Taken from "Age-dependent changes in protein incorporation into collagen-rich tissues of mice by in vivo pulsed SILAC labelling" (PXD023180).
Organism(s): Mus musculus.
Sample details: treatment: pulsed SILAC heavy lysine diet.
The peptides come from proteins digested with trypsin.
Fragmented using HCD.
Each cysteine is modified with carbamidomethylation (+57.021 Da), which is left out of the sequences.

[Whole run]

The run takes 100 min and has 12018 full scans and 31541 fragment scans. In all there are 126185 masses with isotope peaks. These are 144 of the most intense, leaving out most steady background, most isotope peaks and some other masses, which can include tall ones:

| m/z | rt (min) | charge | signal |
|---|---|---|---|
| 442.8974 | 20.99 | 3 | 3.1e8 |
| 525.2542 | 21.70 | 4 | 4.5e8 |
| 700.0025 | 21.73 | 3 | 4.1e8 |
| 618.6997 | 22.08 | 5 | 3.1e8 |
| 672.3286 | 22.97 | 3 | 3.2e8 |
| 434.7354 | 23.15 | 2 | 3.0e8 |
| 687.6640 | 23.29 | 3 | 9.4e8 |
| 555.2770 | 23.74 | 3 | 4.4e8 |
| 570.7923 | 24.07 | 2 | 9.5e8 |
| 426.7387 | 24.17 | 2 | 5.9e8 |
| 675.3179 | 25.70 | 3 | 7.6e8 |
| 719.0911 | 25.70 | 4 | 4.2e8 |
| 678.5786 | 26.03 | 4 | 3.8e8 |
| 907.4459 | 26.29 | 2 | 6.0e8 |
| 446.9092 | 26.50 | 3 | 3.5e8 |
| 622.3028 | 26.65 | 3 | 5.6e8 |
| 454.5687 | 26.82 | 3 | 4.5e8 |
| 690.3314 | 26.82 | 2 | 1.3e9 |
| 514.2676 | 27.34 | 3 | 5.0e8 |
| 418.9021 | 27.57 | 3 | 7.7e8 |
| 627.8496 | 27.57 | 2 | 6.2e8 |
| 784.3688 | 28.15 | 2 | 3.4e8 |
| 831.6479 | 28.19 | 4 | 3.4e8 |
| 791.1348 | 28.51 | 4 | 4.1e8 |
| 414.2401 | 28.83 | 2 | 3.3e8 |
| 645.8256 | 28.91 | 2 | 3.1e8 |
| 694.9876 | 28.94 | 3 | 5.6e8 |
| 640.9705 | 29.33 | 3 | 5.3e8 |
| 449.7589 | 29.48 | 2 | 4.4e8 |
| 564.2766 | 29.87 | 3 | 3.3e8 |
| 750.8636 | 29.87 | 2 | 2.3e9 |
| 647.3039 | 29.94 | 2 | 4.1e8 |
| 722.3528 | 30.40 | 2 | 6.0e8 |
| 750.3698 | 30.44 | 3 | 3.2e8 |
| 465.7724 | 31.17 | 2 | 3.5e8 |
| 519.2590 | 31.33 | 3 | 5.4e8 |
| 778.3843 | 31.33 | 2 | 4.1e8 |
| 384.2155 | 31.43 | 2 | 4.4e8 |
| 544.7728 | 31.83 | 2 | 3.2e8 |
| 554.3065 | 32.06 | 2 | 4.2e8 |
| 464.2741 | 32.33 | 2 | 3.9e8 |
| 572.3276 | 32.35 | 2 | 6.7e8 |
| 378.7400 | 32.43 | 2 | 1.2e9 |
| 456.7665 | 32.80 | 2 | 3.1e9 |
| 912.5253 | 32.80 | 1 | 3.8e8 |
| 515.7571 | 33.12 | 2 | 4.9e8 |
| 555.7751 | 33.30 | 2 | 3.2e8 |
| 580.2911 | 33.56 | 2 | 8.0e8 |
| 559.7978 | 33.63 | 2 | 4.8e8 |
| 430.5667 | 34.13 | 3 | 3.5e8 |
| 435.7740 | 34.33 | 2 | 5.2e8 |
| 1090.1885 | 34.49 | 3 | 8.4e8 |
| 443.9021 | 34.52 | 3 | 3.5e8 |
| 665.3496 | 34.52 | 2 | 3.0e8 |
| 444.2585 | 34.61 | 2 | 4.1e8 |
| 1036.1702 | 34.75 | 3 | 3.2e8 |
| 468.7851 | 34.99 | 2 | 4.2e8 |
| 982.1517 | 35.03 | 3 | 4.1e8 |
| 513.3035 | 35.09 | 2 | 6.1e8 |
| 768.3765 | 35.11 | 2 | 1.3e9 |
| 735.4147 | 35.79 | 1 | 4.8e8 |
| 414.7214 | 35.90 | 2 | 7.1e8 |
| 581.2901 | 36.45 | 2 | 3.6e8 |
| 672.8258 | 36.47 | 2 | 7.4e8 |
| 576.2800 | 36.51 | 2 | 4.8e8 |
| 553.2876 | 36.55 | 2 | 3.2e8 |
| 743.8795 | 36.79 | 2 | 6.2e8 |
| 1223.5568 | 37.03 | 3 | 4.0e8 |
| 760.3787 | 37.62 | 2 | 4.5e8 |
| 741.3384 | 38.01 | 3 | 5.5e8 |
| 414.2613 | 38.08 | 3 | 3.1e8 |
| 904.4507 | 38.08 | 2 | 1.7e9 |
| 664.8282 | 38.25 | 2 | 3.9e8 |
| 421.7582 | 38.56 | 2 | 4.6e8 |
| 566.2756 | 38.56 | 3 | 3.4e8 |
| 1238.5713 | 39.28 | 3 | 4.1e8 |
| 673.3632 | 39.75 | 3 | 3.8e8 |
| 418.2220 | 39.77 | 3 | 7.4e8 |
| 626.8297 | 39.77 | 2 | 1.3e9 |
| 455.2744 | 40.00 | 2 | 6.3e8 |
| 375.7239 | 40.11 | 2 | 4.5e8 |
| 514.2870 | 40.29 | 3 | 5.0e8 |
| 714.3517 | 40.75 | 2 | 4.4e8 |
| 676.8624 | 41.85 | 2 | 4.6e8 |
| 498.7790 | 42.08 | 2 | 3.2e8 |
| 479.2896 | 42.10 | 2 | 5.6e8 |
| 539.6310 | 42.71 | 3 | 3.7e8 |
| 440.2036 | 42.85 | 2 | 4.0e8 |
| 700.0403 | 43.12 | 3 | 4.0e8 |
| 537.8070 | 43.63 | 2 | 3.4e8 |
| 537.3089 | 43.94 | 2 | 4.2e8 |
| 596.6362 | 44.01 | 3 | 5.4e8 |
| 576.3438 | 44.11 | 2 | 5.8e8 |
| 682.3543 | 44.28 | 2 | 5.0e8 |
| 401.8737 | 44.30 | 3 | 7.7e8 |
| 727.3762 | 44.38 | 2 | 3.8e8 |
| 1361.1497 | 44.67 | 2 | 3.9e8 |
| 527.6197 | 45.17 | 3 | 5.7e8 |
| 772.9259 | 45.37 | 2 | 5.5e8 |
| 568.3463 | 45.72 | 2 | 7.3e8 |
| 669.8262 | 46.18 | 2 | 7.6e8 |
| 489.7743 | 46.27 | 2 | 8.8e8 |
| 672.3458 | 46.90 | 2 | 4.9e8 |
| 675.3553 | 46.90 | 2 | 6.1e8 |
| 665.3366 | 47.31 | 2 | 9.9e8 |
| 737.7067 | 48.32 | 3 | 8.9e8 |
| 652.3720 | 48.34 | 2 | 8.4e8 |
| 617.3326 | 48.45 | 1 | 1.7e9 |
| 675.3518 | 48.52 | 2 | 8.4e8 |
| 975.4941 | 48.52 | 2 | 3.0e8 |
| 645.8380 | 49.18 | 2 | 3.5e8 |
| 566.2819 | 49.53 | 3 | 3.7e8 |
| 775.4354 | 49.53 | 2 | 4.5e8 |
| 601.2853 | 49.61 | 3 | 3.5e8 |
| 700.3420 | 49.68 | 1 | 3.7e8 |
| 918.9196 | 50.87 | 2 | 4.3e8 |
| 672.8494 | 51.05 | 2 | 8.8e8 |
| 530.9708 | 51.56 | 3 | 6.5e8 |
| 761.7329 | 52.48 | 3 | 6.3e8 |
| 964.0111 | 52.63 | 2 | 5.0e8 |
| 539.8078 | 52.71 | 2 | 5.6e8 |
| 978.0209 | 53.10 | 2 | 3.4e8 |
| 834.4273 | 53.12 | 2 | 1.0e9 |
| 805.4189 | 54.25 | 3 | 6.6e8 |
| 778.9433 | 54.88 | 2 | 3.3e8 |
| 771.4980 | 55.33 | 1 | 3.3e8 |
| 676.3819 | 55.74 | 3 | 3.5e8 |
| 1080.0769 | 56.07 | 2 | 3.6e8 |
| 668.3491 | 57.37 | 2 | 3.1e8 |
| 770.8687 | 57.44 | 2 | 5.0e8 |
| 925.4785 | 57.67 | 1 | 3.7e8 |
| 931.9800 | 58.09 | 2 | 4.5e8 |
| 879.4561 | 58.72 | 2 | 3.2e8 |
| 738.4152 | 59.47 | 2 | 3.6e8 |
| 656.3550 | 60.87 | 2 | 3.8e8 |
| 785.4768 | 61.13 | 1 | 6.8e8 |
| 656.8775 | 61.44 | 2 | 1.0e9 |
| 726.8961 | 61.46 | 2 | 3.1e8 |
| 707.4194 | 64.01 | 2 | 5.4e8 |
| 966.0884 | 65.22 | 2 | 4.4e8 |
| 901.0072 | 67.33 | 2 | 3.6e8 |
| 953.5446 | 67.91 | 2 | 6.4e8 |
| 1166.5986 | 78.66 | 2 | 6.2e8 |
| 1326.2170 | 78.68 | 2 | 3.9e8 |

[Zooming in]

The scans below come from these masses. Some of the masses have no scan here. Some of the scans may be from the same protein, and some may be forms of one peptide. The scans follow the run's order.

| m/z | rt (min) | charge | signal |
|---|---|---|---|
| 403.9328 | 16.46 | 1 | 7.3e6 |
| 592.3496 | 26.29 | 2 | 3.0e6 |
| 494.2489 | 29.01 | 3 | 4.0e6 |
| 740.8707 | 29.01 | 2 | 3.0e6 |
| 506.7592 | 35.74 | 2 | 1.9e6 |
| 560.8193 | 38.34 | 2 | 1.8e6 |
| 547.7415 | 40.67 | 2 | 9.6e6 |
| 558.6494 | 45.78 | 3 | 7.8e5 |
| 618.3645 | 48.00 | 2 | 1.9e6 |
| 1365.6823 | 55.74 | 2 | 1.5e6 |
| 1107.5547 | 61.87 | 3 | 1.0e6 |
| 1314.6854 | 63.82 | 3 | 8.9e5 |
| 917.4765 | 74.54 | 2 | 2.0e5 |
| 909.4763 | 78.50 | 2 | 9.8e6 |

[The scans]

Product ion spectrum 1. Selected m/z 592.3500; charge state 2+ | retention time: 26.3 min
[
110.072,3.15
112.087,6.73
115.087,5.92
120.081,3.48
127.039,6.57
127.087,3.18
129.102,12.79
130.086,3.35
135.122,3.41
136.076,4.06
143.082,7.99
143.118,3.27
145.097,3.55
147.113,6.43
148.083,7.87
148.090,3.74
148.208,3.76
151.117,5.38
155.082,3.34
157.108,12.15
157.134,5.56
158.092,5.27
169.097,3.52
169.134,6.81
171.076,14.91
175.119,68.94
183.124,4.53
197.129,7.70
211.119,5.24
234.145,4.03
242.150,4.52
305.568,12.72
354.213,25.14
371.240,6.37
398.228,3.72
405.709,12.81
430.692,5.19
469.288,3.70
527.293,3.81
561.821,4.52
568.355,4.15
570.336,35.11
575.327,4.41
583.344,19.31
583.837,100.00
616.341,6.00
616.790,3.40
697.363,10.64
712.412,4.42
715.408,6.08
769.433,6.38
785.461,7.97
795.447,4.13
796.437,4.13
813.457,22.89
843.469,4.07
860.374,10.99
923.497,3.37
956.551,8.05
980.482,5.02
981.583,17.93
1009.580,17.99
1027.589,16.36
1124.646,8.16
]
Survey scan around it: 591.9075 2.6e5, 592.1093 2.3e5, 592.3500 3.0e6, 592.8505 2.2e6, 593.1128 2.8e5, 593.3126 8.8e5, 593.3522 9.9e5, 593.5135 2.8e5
Sequence: RALQVSGTPVR - very high
From: Serine protease HTRA3 (Htra3, Q9D236)
Explained peaks: 583.837 parent-NH3++, 175.119 y1, 354.213 y3-NH3, 813.457 b8, 583.344 parent-H2O++, 1009.580 b10, 981.583 a10, 1027.589 y10, 157.108 y1-H2O, 956.551 y9, 785.461 a8, 197.129 int(PV), 169.134 int(PV-CO), 112.087 imm. R-NH3, 371.240 y3, 715.408 y7, 616.341 y6, 158.092 y1-NH3, 211.119 b2-NH3, 242.150 int(LQ), 712.412 b7, 568.355 b5, 795.447 b8-H2O, 796.437 b8-NH3, 843.469 y8, 398.228 b8-H2O++, 469.288 b4

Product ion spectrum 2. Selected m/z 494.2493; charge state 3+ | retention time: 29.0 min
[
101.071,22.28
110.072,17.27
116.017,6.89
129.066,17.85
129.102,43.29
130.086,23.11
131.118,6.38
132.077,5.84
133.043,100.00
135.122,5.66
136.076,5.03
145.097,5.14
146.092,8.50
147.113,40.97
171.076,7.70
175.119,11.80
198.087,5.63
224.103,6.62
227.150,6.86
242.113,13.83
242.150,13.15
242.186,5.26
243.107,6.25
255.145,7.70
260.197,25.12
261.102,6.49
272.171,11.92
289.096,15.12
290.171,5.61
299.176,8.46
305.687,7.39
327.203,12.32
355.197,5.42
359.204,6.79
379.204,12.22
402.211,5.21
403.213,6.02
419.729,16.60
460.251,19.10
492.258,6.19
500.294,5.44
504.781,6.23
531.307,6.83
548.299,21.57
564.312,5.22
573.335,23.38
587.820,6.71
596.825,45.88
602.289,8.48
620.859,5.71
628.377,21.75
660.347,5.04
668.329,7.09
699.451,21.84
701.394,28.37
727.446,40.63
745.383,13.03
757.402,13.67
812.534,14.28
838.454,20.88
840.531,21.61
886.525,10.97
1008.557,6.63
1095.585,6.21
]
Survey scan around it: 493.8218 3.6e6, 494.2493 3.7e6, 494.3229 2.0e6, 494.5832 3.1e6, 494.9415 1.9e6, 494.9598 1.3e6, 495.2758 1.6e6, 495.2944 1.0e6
Sequence: GACPSGLHQLTSPR - very high
From: Serine protease HTRA3 (Htra3, Q9D236)
Explained peaks: 133.043 imm. C(cam), 596.825 y11++, 701.394 y6, 573.335 y5, 101.071 a2, 548.299 y10++, 838.454 y7, 460.251 y4, 129.066 b2, 110.072 imm. H, 419.729 y7++, 289.096 b3, 242.113 int(PSG), 379.204 int(LHQ), 272.171 y2, 175.119 y1, 255.145 y2-NH3, 668.329 y12-NH3++, 359.204 y3, 587.820 y11-H2O++, 1008.557 y9, 224.103 int(PSG-H2O), 261.102 a3, 504.781 y9++, 1095.585 y10, 492.258 int(PSGLH), 355.197 int(PSGL)
Likely also present: NQLKELPEKMPR/3 at m/z 494.94, with 243.107 b2, 403.213 y3, 531.307 y4, 660.347 y5, 757.402 y6

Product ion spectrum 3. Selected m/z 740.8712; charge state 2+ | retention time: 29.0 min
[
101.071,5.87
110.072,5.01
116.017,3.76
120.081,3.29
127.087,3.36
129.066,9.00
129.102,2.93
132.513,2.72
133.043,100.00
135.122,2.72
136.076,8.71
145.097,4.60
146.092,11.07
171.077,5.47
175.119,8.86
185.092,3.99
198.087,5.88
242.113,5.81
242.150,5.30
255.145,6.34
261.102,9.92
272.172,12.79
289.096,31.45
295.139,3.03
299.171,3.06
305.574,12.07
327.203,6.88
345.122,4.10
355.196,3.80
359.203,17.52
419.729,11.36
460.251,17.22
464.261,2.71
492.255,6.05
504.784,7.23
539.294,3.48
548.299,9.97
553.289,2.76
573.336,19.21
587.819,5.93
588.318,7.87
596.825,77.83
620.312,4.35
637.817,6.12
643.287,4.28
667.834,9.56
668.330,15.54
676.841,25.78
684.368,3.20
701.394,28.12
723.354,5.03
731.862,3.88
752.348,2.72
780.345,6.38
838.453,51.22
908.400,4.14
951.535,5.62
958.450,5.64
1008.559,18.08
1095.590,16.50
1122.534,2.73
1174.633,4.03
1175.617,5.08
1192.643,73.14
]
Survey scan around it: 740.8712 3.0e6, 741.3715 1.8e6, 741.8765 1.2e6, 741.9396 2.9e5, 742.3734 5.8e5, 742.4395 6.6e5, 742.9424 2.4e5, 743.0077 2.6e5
Same neutral mass as scan 2, in a different charge state and at about the same time. The peaks in common include scan 2's y6, y7, y7++, y9, y9++, y10, y10++ and y11++.
Sequence: GACPSGLHQLTSPR - very high
From: Serine protease HTRA3 (Htra3, Q9D236)
Explained peaks: 133.043 imm. C(cam), 596.825 y11++, 1192.643 y11, 838.453 y7, 289.096 b3, 701.394 y6, 676.841 y12++, 573.336 y5, 1008.559 y9, 359.203 y3, 460.251 y4, 1095.590 y10, 668.330 y12-NH3++, 272.172 y2, 419.729 y7++, 548.299 y10++, 261.102 a3, 667.834 y12-H2O++, 129.066 b2, 175.119 y1, 588.318 y11-H2O++ M+1, 504.784 y9++, 780.345 b8, 255.145 y2-NH3, 492.255 int(PSGLH), 587.819 y11-H2O++, 101.071 a2, 242.113 int(PSG), 951.535 y8, 242.150 int(QL), 1175.617 y11-NH3, 110.072 imm. H, 620.312 int(PSGLHQ), 643.287 b7, 908.400 b9, 345.122 int(CPS), 1174.633 y11-H2O, 185.092 int(PS), 731.862 parent-H2O++, 355.196 int(PSGL), 539.294 y10-H2O++, 684.368 y6-NH3, 1122.534 b11, 752.348 a8

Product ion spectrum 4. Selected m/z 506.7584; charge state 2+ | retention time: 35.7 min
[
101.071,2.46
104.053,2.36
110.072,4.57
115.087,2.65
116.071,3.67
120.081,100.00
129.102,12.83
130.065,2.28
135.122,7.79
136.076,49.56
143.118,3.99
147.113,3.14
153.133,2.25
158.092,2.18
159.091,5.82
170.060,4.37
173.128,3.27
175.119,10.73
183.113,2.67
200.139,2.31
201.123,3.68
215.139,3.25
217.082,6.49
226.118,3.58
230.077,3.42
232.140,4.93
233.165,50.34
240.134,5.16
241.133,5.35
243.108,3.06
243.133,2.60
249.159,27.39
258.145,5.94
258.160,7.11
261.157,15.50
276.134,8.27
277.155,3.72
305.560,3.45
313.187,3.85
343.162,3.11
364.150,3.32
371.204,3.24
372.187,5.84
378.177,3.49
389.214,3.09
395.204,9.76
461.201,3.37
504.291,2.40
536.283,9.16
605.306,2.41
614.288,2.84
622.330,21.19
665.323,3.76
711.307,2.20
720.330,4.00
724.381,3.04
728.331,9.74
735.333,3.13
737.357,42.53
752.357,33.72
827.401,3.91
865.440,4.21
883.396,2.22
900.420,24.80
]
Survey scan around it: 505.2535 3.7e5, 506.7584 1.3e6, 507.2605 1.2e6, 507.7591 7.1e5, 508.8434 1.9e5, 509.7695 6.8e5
Sequence: FLSEFQNK - very high
From: Serine protease HTRA3 (Htra3, Q9D236)
Explained peaks: 120.081 imm. F, 233.165 a2, 752.357 b6, 261.157 b2, 129.102 y1-H2O, 536.283 y4, 372.187 y3-NH3, 865.440 y7, 665.323 y5, 364.150 int(SEF), 371.204 y3-H2O, 147.113 y1, 735.333 b6-NH3, 389.214 y3, 101.071 imm. Q

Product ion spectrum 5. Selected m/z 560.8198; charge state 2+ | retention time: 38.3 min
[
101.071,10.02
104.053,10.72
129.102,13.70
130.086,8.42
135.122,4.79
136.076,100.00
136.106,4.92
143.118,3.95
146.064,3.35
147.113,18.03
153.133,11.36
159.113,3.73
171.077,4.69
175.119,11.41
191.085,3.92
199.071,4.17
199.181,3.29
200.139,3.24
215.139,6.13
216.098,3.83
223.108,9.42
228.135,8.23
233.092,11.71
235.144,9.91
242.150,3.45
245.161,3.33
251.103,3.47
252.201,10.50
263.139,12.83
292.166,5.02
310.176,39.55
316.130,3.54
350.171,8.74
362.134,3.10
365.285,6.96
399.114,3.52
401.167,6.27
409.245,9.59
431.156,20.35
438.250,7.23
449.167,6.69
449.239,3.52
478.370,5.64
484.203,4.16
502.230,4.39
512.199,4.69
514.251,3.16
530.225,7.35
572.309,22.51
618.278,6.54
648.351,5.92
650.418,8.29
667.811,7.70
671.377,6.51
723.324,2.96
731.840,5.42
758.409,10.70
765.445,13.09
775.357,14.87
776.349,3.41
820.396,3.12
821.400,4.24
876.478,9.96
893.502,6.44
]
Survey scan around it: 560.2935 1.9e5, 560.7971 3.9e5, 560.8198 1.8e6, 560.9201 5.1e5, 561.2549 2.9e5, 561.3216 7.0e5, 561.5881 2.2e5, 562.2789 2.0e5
Sequence: GGIQDGDIIVK[Label:13C(6)] - very high
From: Serine protease HTRA3 (Htra3, Q9D236)
Explained peaks: 765.445 y7, 153.133 y1, 252.201 y2, 101.071 imm. Q, 876.478 y8-NH3, 650.418 y6, 228.135 b3, 438.250 y8-H2O++, 365.285 y3, 893.502 y8, 478.370 y4, 136.106 y1-NH3, 135.122 y1-H2O, 200.139 a3

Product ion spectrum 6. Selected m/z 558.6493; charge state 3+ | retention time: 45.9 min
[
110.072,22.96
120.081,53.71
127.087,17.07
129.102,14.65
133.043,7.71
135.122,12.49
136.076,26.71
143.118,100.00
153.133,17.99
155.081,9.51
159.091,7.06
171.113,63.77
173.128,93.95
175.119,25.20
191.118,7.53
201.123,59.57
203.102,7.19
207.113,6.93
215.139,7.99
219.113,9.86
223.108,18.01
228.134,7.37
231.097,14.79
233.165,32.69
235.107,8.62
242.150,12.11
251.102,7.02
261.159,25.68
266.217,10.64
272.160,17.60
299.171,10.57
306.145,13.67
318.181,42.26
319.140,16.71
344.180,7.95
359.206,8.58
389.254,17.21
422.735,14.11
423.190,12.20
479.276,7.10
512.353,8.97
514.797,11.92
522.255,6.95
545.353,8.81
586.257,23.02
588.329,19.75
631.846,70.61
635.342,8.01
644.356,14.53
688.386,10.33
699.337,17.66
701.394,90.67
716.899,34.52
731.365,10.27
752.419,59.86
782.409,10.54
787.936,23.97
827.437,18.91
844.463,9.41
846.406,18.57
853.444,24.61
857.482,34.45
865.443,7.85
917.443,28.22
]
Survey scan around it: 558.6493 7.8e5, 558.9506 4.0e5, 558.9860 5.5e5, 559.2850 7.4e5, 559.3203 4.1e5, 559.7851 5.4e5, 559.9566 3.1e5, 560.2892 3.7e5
Sequence: VAAGISFAIPSDRITR - very high
From: Serine protease HTRA3 (Htra3, Q9D236)
Explained peaks: 143.118 a2, 631.846 y11++, 171.113 b2, 752.419 y14++, 120.081 imm. F, 716.899 y13++, 175.119 y1, 787.936 y15++, 588.329 y10++, 827.437 y7-NH3, 389.254 y3, 422.735 y7++, 306.145 int(SFA), 242.150 b3, 514.797 y9++, 299.171 b4, 688.386 y12++, 844.463 y7, 545.353 y4, 479.276 y8++

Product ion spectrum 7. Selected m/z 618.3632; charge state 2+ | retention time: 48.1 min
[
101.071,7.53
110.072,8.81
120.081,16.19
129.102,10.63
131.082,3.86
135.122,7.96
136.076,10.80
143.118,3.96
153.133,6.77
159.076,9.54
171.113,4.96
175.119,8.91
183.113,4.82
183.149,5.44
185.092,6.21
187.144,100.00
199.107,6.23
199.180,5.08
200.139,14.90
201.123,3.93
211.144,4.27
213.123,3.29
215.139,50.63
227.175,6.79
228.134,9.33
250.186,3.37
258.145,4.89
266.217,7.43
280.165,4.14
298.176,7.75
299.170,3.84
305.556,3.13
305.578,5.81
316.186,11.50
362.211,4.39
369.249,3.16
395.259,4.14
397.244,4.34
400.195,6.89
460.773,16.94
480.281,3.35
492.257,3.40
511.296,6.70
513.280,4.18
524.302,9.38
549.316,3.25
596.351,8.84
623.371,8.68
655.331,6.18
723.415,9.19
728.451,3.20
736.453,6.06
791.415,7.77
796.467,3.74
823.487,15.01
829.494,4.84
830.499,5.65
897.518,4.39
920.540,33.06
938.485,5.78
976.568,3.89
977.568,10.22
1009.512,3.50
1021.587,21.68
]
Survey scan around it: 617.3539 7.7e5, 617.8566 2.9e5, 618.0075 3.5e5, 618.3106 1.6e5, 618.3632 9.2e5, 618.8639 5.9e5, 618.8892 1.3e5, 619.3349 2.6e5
Sequence: TITPSLVEELK[Label:13C(6)] - very high
From: Serine protease HTRA3 (Htra3, Q9D236)
Explained peaks: 187.144 a2, 215.139 b2, 920.540 y8, 1021.587 y9, 460.773 y8++, 823.487 y7, 316.186 b3, 524.302 y4, 623.371 y5, 135.122 y1-H2O, 298.176 b3-H2O, 266.217 y2, 153.133 y1, 511.296 y9++, 199.107 int(TP), 185.092 int(PS), 655.331 int(PSLVEE), 736.453 y6, 171.113 int(TP-CO), 183.113 int(SL-H2O), 397.244 int(PSLV), 395.259 y3, 201.123 int(SL)

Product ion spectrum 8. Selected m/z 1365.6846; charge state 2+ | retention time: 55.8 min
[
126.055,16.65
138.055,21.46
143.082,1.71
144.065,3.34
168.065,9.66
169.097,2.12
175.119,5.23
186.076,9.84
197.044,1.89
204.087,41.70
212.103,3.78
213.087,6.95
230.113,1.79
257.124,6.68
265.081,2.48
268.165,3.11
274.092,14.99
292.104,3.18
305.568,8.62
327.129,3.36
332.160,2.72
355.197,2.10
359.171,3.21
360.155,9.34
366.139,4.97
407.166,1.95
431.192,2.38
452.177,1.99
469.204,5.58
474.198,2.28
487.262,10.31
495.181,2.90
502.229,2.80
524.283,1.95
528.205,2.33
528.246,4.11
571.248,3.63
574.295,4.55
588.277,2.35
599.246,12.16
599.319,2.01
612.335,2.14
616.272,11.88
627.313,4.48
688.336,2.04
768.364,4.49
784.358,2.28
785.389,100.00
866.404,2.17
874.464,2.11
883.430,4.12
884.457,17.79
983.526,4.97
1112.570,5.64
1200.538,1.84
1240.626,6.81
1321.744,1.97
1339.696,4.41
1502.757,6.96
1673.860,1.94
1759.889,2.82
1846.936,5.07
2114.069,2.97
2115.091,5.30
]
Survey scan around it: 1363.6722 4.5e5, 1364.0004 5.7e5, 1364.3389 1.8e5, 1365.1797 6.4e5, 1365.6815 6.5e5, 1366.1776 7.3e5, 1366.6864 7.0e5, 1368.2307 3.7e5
Sequence: AANPDFPAVSSGIYVQEVVPNSPSQR picked at isotope +1 - very high
From: Serine protease HTRA3 (Htra3, Q9D236)
Explained peaks: 785.389 y7, 884.457 y8, 599.246 b6-NH3, 616.272 b6, 487.262 y4, 360.155 int(PDF), 1502.757 y13, 213.087 int(PD), 1240.626 y11, 257.124 b3, 1112.570 y10, 469.204 b5, 2115.091 y20 M+1, 175.119 y1, 1846.936 y17, 983.526 y9, 574.295 y5, 768.364 y7-NH3, 627.313 int(PDFPAV), 1339.696 y12, 883.430 b9, 528.246 int(PDFPA), 212.103 int(NP), 327.129 int(NPD), 268.165 int(PAV), 2114.069 y20, 1759.889 y16, 431.192 int(DFPA), 588.277 a6, 474.198 int(NPDF), 784.358 b8, 866.404 b9-NH3, 169.097 int(PA), 355.197 int(PAVS), 688.336 y6, 452.177 b5-NH3, 143.082 b2

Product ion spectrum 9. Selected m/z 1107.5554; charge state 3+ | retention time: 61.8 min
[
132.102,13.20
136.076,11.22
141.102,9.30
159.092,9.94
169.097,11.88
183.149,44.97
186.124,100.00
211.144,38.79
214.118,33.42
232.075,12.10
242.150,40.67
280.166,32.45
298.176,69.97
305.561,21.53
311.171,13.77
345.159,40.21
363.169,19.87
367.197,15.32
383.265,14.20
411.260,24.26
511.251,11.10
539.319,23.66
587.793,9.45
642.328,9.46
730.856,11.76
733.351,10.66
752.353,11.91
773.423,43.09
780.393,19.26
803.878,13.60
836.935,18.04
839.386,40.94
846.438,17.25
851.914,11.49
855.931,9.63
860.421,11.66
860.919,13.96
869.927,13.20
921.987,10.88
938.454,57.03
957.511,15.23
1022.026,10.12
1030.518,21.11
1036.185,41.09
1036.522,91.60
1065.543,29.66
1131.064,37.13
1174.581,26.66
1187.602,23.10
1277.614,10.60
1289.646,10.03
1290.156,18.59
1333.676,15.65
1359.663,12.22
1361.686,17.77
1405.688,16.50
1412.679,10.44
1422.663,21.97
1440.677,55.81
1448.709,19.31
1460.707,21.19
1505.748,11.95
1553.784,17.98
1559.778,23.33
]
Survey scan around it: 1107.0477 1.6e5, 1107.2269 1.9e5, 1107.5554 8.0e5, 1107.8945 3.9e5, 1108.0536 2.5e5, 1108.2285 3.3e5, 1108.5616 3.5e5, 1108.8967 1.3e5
Sequence: NVPLSSGSGFIMSEAGLIVTNAHVVSSSSTASGR picked at isotope +1 - high
From: Serine protease HTRA3 (Htra3, Q9D236)
Explained peaks: 186.124 a2, 1036.522 y32+++ M+1, 298.176 int(PLS), 938.454 y10, 1036.185 y32+++, 839.386 y9, 242.150 int(AGL), 1131.064 y23++, 214.118 b2, 280.166 int(PLS-H2O), 1065.543 y22++, 1174.581 y12, 1559.778 y16, 1187.602 y24++, 1460.707 y15, 1448.709 y30++, 780.393 y16++, 1290.156 y26++ M+1, 836.935 y17++, 1553.784 y32++, 1361.686 y28++, 957.511 y20++, 383.265 int(GLIV), 311.171 b3, 1359.663 y14, 752.353 y8, 730.856 y15++, 921.987 y19++, 1277.614 b13, 1022.026 y21++, 1289.646 y26++, 587.793 y12++

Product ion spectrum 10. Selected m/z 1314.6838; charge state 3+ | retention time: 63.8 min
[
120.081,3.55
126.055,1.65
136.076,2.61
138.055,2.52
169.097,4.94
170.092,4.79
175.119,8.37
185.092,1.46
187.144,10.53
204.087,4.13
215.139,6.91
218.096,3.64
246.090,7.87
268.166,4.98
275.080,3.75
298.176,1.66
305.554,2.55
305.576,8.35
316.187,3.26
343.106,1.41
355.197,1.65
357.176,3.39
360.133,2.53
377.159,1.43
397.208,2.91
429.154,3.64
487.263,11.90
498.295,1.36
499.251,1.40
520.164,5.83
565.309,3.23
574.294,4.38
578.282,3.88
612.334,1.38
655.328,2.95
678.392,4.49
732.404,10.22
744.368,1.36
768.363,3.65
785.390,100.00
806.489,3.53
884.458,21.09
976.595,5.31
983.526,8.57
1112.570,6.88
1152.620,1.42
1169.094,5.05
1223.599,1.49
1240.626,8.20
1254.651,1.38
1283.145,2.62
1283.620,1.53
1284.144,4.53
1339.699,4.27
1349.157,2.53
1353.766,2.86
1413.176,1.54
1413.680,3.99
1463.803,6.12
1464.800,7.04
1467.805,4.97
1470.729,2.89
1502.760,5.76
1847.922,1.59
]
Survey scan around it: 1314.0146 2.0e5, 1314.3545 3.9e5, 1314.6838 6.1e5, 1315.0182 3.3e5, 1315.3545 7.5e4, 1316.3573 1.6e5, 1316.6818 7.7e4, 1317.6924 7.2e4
Sequence: TITPSLVEELKAANPDFPAVSSGIYVQEVVPNSPSQR picked at isotope +2 - high
From: Serine protease HTRA3 (Htra3, Q9D236)
Explained peaks: 785.390 y7, 884.458 y8, 487.263 y4, 187.144 a2, 983.526 y9, 175.119 y1, 1240.626 y11, 215.139 b2, 1112.570 y10, 1502.760 y13, 268.166 int(PAV), 1467.805 b14, 169.097 int(PA), 574.294 y5, 1339.699 y12, 768.363 y7-NH3, 120.081 imm. F, 357.176 int(VQE), 316.187 b3, 655.328 int(PSLVEE), 1353.766 b13, 136.076 imm. Y, 298.176 b3-H2O, 355.197 int(PAVS), 1223.599 y11-NH3, 185.092 int(PS), 499.251 int(PAVSSG)

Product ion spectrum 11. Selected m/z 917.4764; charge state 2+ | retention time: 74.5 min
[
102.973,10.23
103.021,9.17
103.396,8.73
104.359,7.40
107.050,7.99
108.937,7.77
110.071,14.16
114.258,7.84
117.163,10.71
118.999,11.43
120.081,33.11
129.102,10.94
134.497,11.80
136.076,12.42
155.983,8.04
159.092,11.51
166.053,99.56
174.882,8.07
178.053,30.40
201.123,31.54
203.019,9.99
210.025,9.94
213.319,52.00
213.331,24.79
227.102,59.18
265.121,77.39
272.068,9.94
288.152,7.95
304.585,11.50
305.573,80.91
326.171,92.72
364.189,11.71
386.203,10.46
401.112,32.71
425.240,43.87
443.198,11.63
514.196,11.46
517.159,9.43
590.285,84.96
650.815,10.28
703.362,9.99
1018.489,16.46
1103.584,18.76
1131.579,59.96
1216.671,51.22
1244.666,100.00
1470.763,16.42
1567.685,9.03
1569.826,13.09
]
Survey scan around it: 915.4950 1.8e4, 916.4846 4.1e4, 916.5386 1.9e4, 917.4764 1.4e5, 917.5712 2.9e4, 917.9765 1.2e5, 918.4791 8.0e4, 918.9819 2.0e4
Sequence: RGNDDLLFSIIPEVVM[Oxidation] - high
From: Serine protease HTRA3 (Htra3, Q9D236)
Explained peaks: 1244.666 b11, 166.053 y1, 326.171 int(PEV), 590.285 y5, 265.121 y2, 1131.579 b10, 227.102 int(PE), 1216.671 a11, 425.240 int(PEVV), 120.081 imm. F, 201.123 y2-CH4SO, 1103.584 a10, 1018.489 b9, 1470.763 b13, 1569.826 b14, 364.189 y3, 443.198 b4, 703.362 y6

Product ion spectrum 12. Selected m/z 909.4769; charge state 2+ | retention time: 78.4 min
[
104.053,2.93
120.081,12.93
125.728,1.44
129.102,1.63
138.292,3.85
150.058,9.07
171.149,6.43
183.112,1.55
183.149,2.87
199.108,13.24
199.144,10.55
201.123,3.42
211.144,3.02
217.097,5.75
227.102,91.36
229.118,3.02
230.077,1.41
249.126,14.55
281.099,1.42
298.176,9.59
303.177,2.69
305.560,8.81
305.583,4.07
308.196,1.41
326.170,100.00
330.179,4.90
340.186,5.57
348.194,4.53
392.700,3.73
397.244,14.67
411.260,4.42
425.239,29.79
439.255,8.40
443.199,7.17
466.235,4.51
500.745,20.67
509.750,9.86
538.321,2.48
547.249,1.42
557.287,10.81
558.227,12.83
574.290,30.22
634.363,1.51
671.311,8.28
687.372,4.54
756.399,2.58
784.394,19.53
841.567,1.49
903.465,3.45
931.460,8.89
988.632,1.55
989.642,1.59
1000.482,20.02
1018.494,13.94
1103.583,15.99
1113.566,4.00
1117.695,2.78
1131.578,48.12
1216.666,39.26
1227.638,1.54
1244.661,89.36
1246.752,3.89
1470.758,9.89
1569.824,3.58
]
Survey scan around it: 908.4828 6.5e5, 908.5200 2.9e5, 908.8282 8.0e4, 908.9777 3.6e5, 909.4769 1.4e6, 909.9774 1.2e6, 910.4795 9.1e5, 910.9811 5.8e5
Against scan 11, the neutral mass is about 16.00 Da lighter. Shared peaks include scan 11's b4, b9, b10, b11, b13 and b14. Moved by the same mass: that scan's y1 to 150.058, y2 to 249.126, y3 to 348.194, y5 to 574.290, y6 to 687.372.
Sequence: RGNDDLLFSIIPEVVM - very high
From: Serine protease HTRA3 (Htra3, Q9D236)
Explained peaks: 326.170 int(PEV), 227.102 int(PE), 1244.661 b11, 1131.578 b10, 1216.666 a11, 574.290 y5, 425.239 int(PEVV), 500.745 b9-H2O++, 1000.482 b9-H2O, 784.394 b7, 1103.583 a10, 249.126 y2, 1018.494 b9, 199.108 int(PE-CO), 120.081 imm. F, 558.227 b5, 557.287 b10-H2O++, 199.144 int(VV), 1470.758 b13, 509.750 b9++, 150.058 y1, 931.460 b8, 439.255 int(IPEV), 671.311 b6, 443.199 b4, 171.149 int(VV-CO), 340.186 int(IPE), 330.179 y3-H2O, 687.372 y6, 348.194 y3, 466.235 b8++, 411.260 int(SIIP), 1113.566 b10-H2O, 1569.824 b14, 903.465 a8, 201.123 int(SI), 211.144 int(IP), 229.118 int(DL), 104.053 imm. M, 183.149 int(IP-CO), 756.399 a7, 183.112 int(SI-H2O), 1227.638 b11-NH3, 230.077 int(ND)

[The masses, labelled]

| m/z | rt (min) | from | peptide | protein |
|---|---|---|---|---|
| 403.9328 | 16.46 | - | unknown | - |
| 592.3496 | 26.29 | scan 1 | RALQVSGTPVR | Htra3 |
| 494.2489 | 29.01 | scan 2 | GACPSGLHQLTSPR | Htra3 |
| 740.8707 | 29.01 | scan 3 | GACPSGLHQLTSPR | Htra3 |
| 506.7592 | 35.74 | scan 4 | FLSEFQNK | Htra3 |
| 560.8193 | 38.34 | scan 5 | GGIQDGDIIVK[Label:13C(6)] | Htra3 |
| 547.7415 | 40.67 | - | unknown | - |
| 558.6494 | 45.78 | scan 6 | VAAGISFAIPSDRITR | Htra3 |
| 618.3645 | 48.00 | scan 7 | TITPSLVEELK[Label:13C(6)] | Htra3 |
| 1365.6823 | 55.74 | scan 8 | AANPDFPAVSSGIYVQEVVPNSPSQR picked at isotope +1 | Htra3 |
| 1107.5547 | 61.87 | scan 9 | NVPLSSGSGFIMSEAGLIVTNAHVVSSSSTASGR picked at isotope +1 | Htra3 |
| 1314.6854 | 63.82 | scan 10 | TITPSLVEELKAANPDFPAVSSGIYVQEVVPNSPSQR picked at isotope +2 | Htra3 |
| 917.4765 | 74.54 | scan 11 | RGNDDLLFSIIPEVVM[Oxidation] | Htra3 |
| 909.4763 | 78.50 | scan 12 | RGNDDLLFSIIPEVVM | Htra3 |

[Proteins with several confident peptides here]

- Scans 1, 2, 3, 4, 5, 6, 7, 8, 9, 10, 11 and 12: 10 peptides of Serine protease HTRA3 (Htra3, Q9D236). These scans cover residues 115-125, 130-143, 175-208, 330-353, 369-416 and 444-459 of its 459 residues.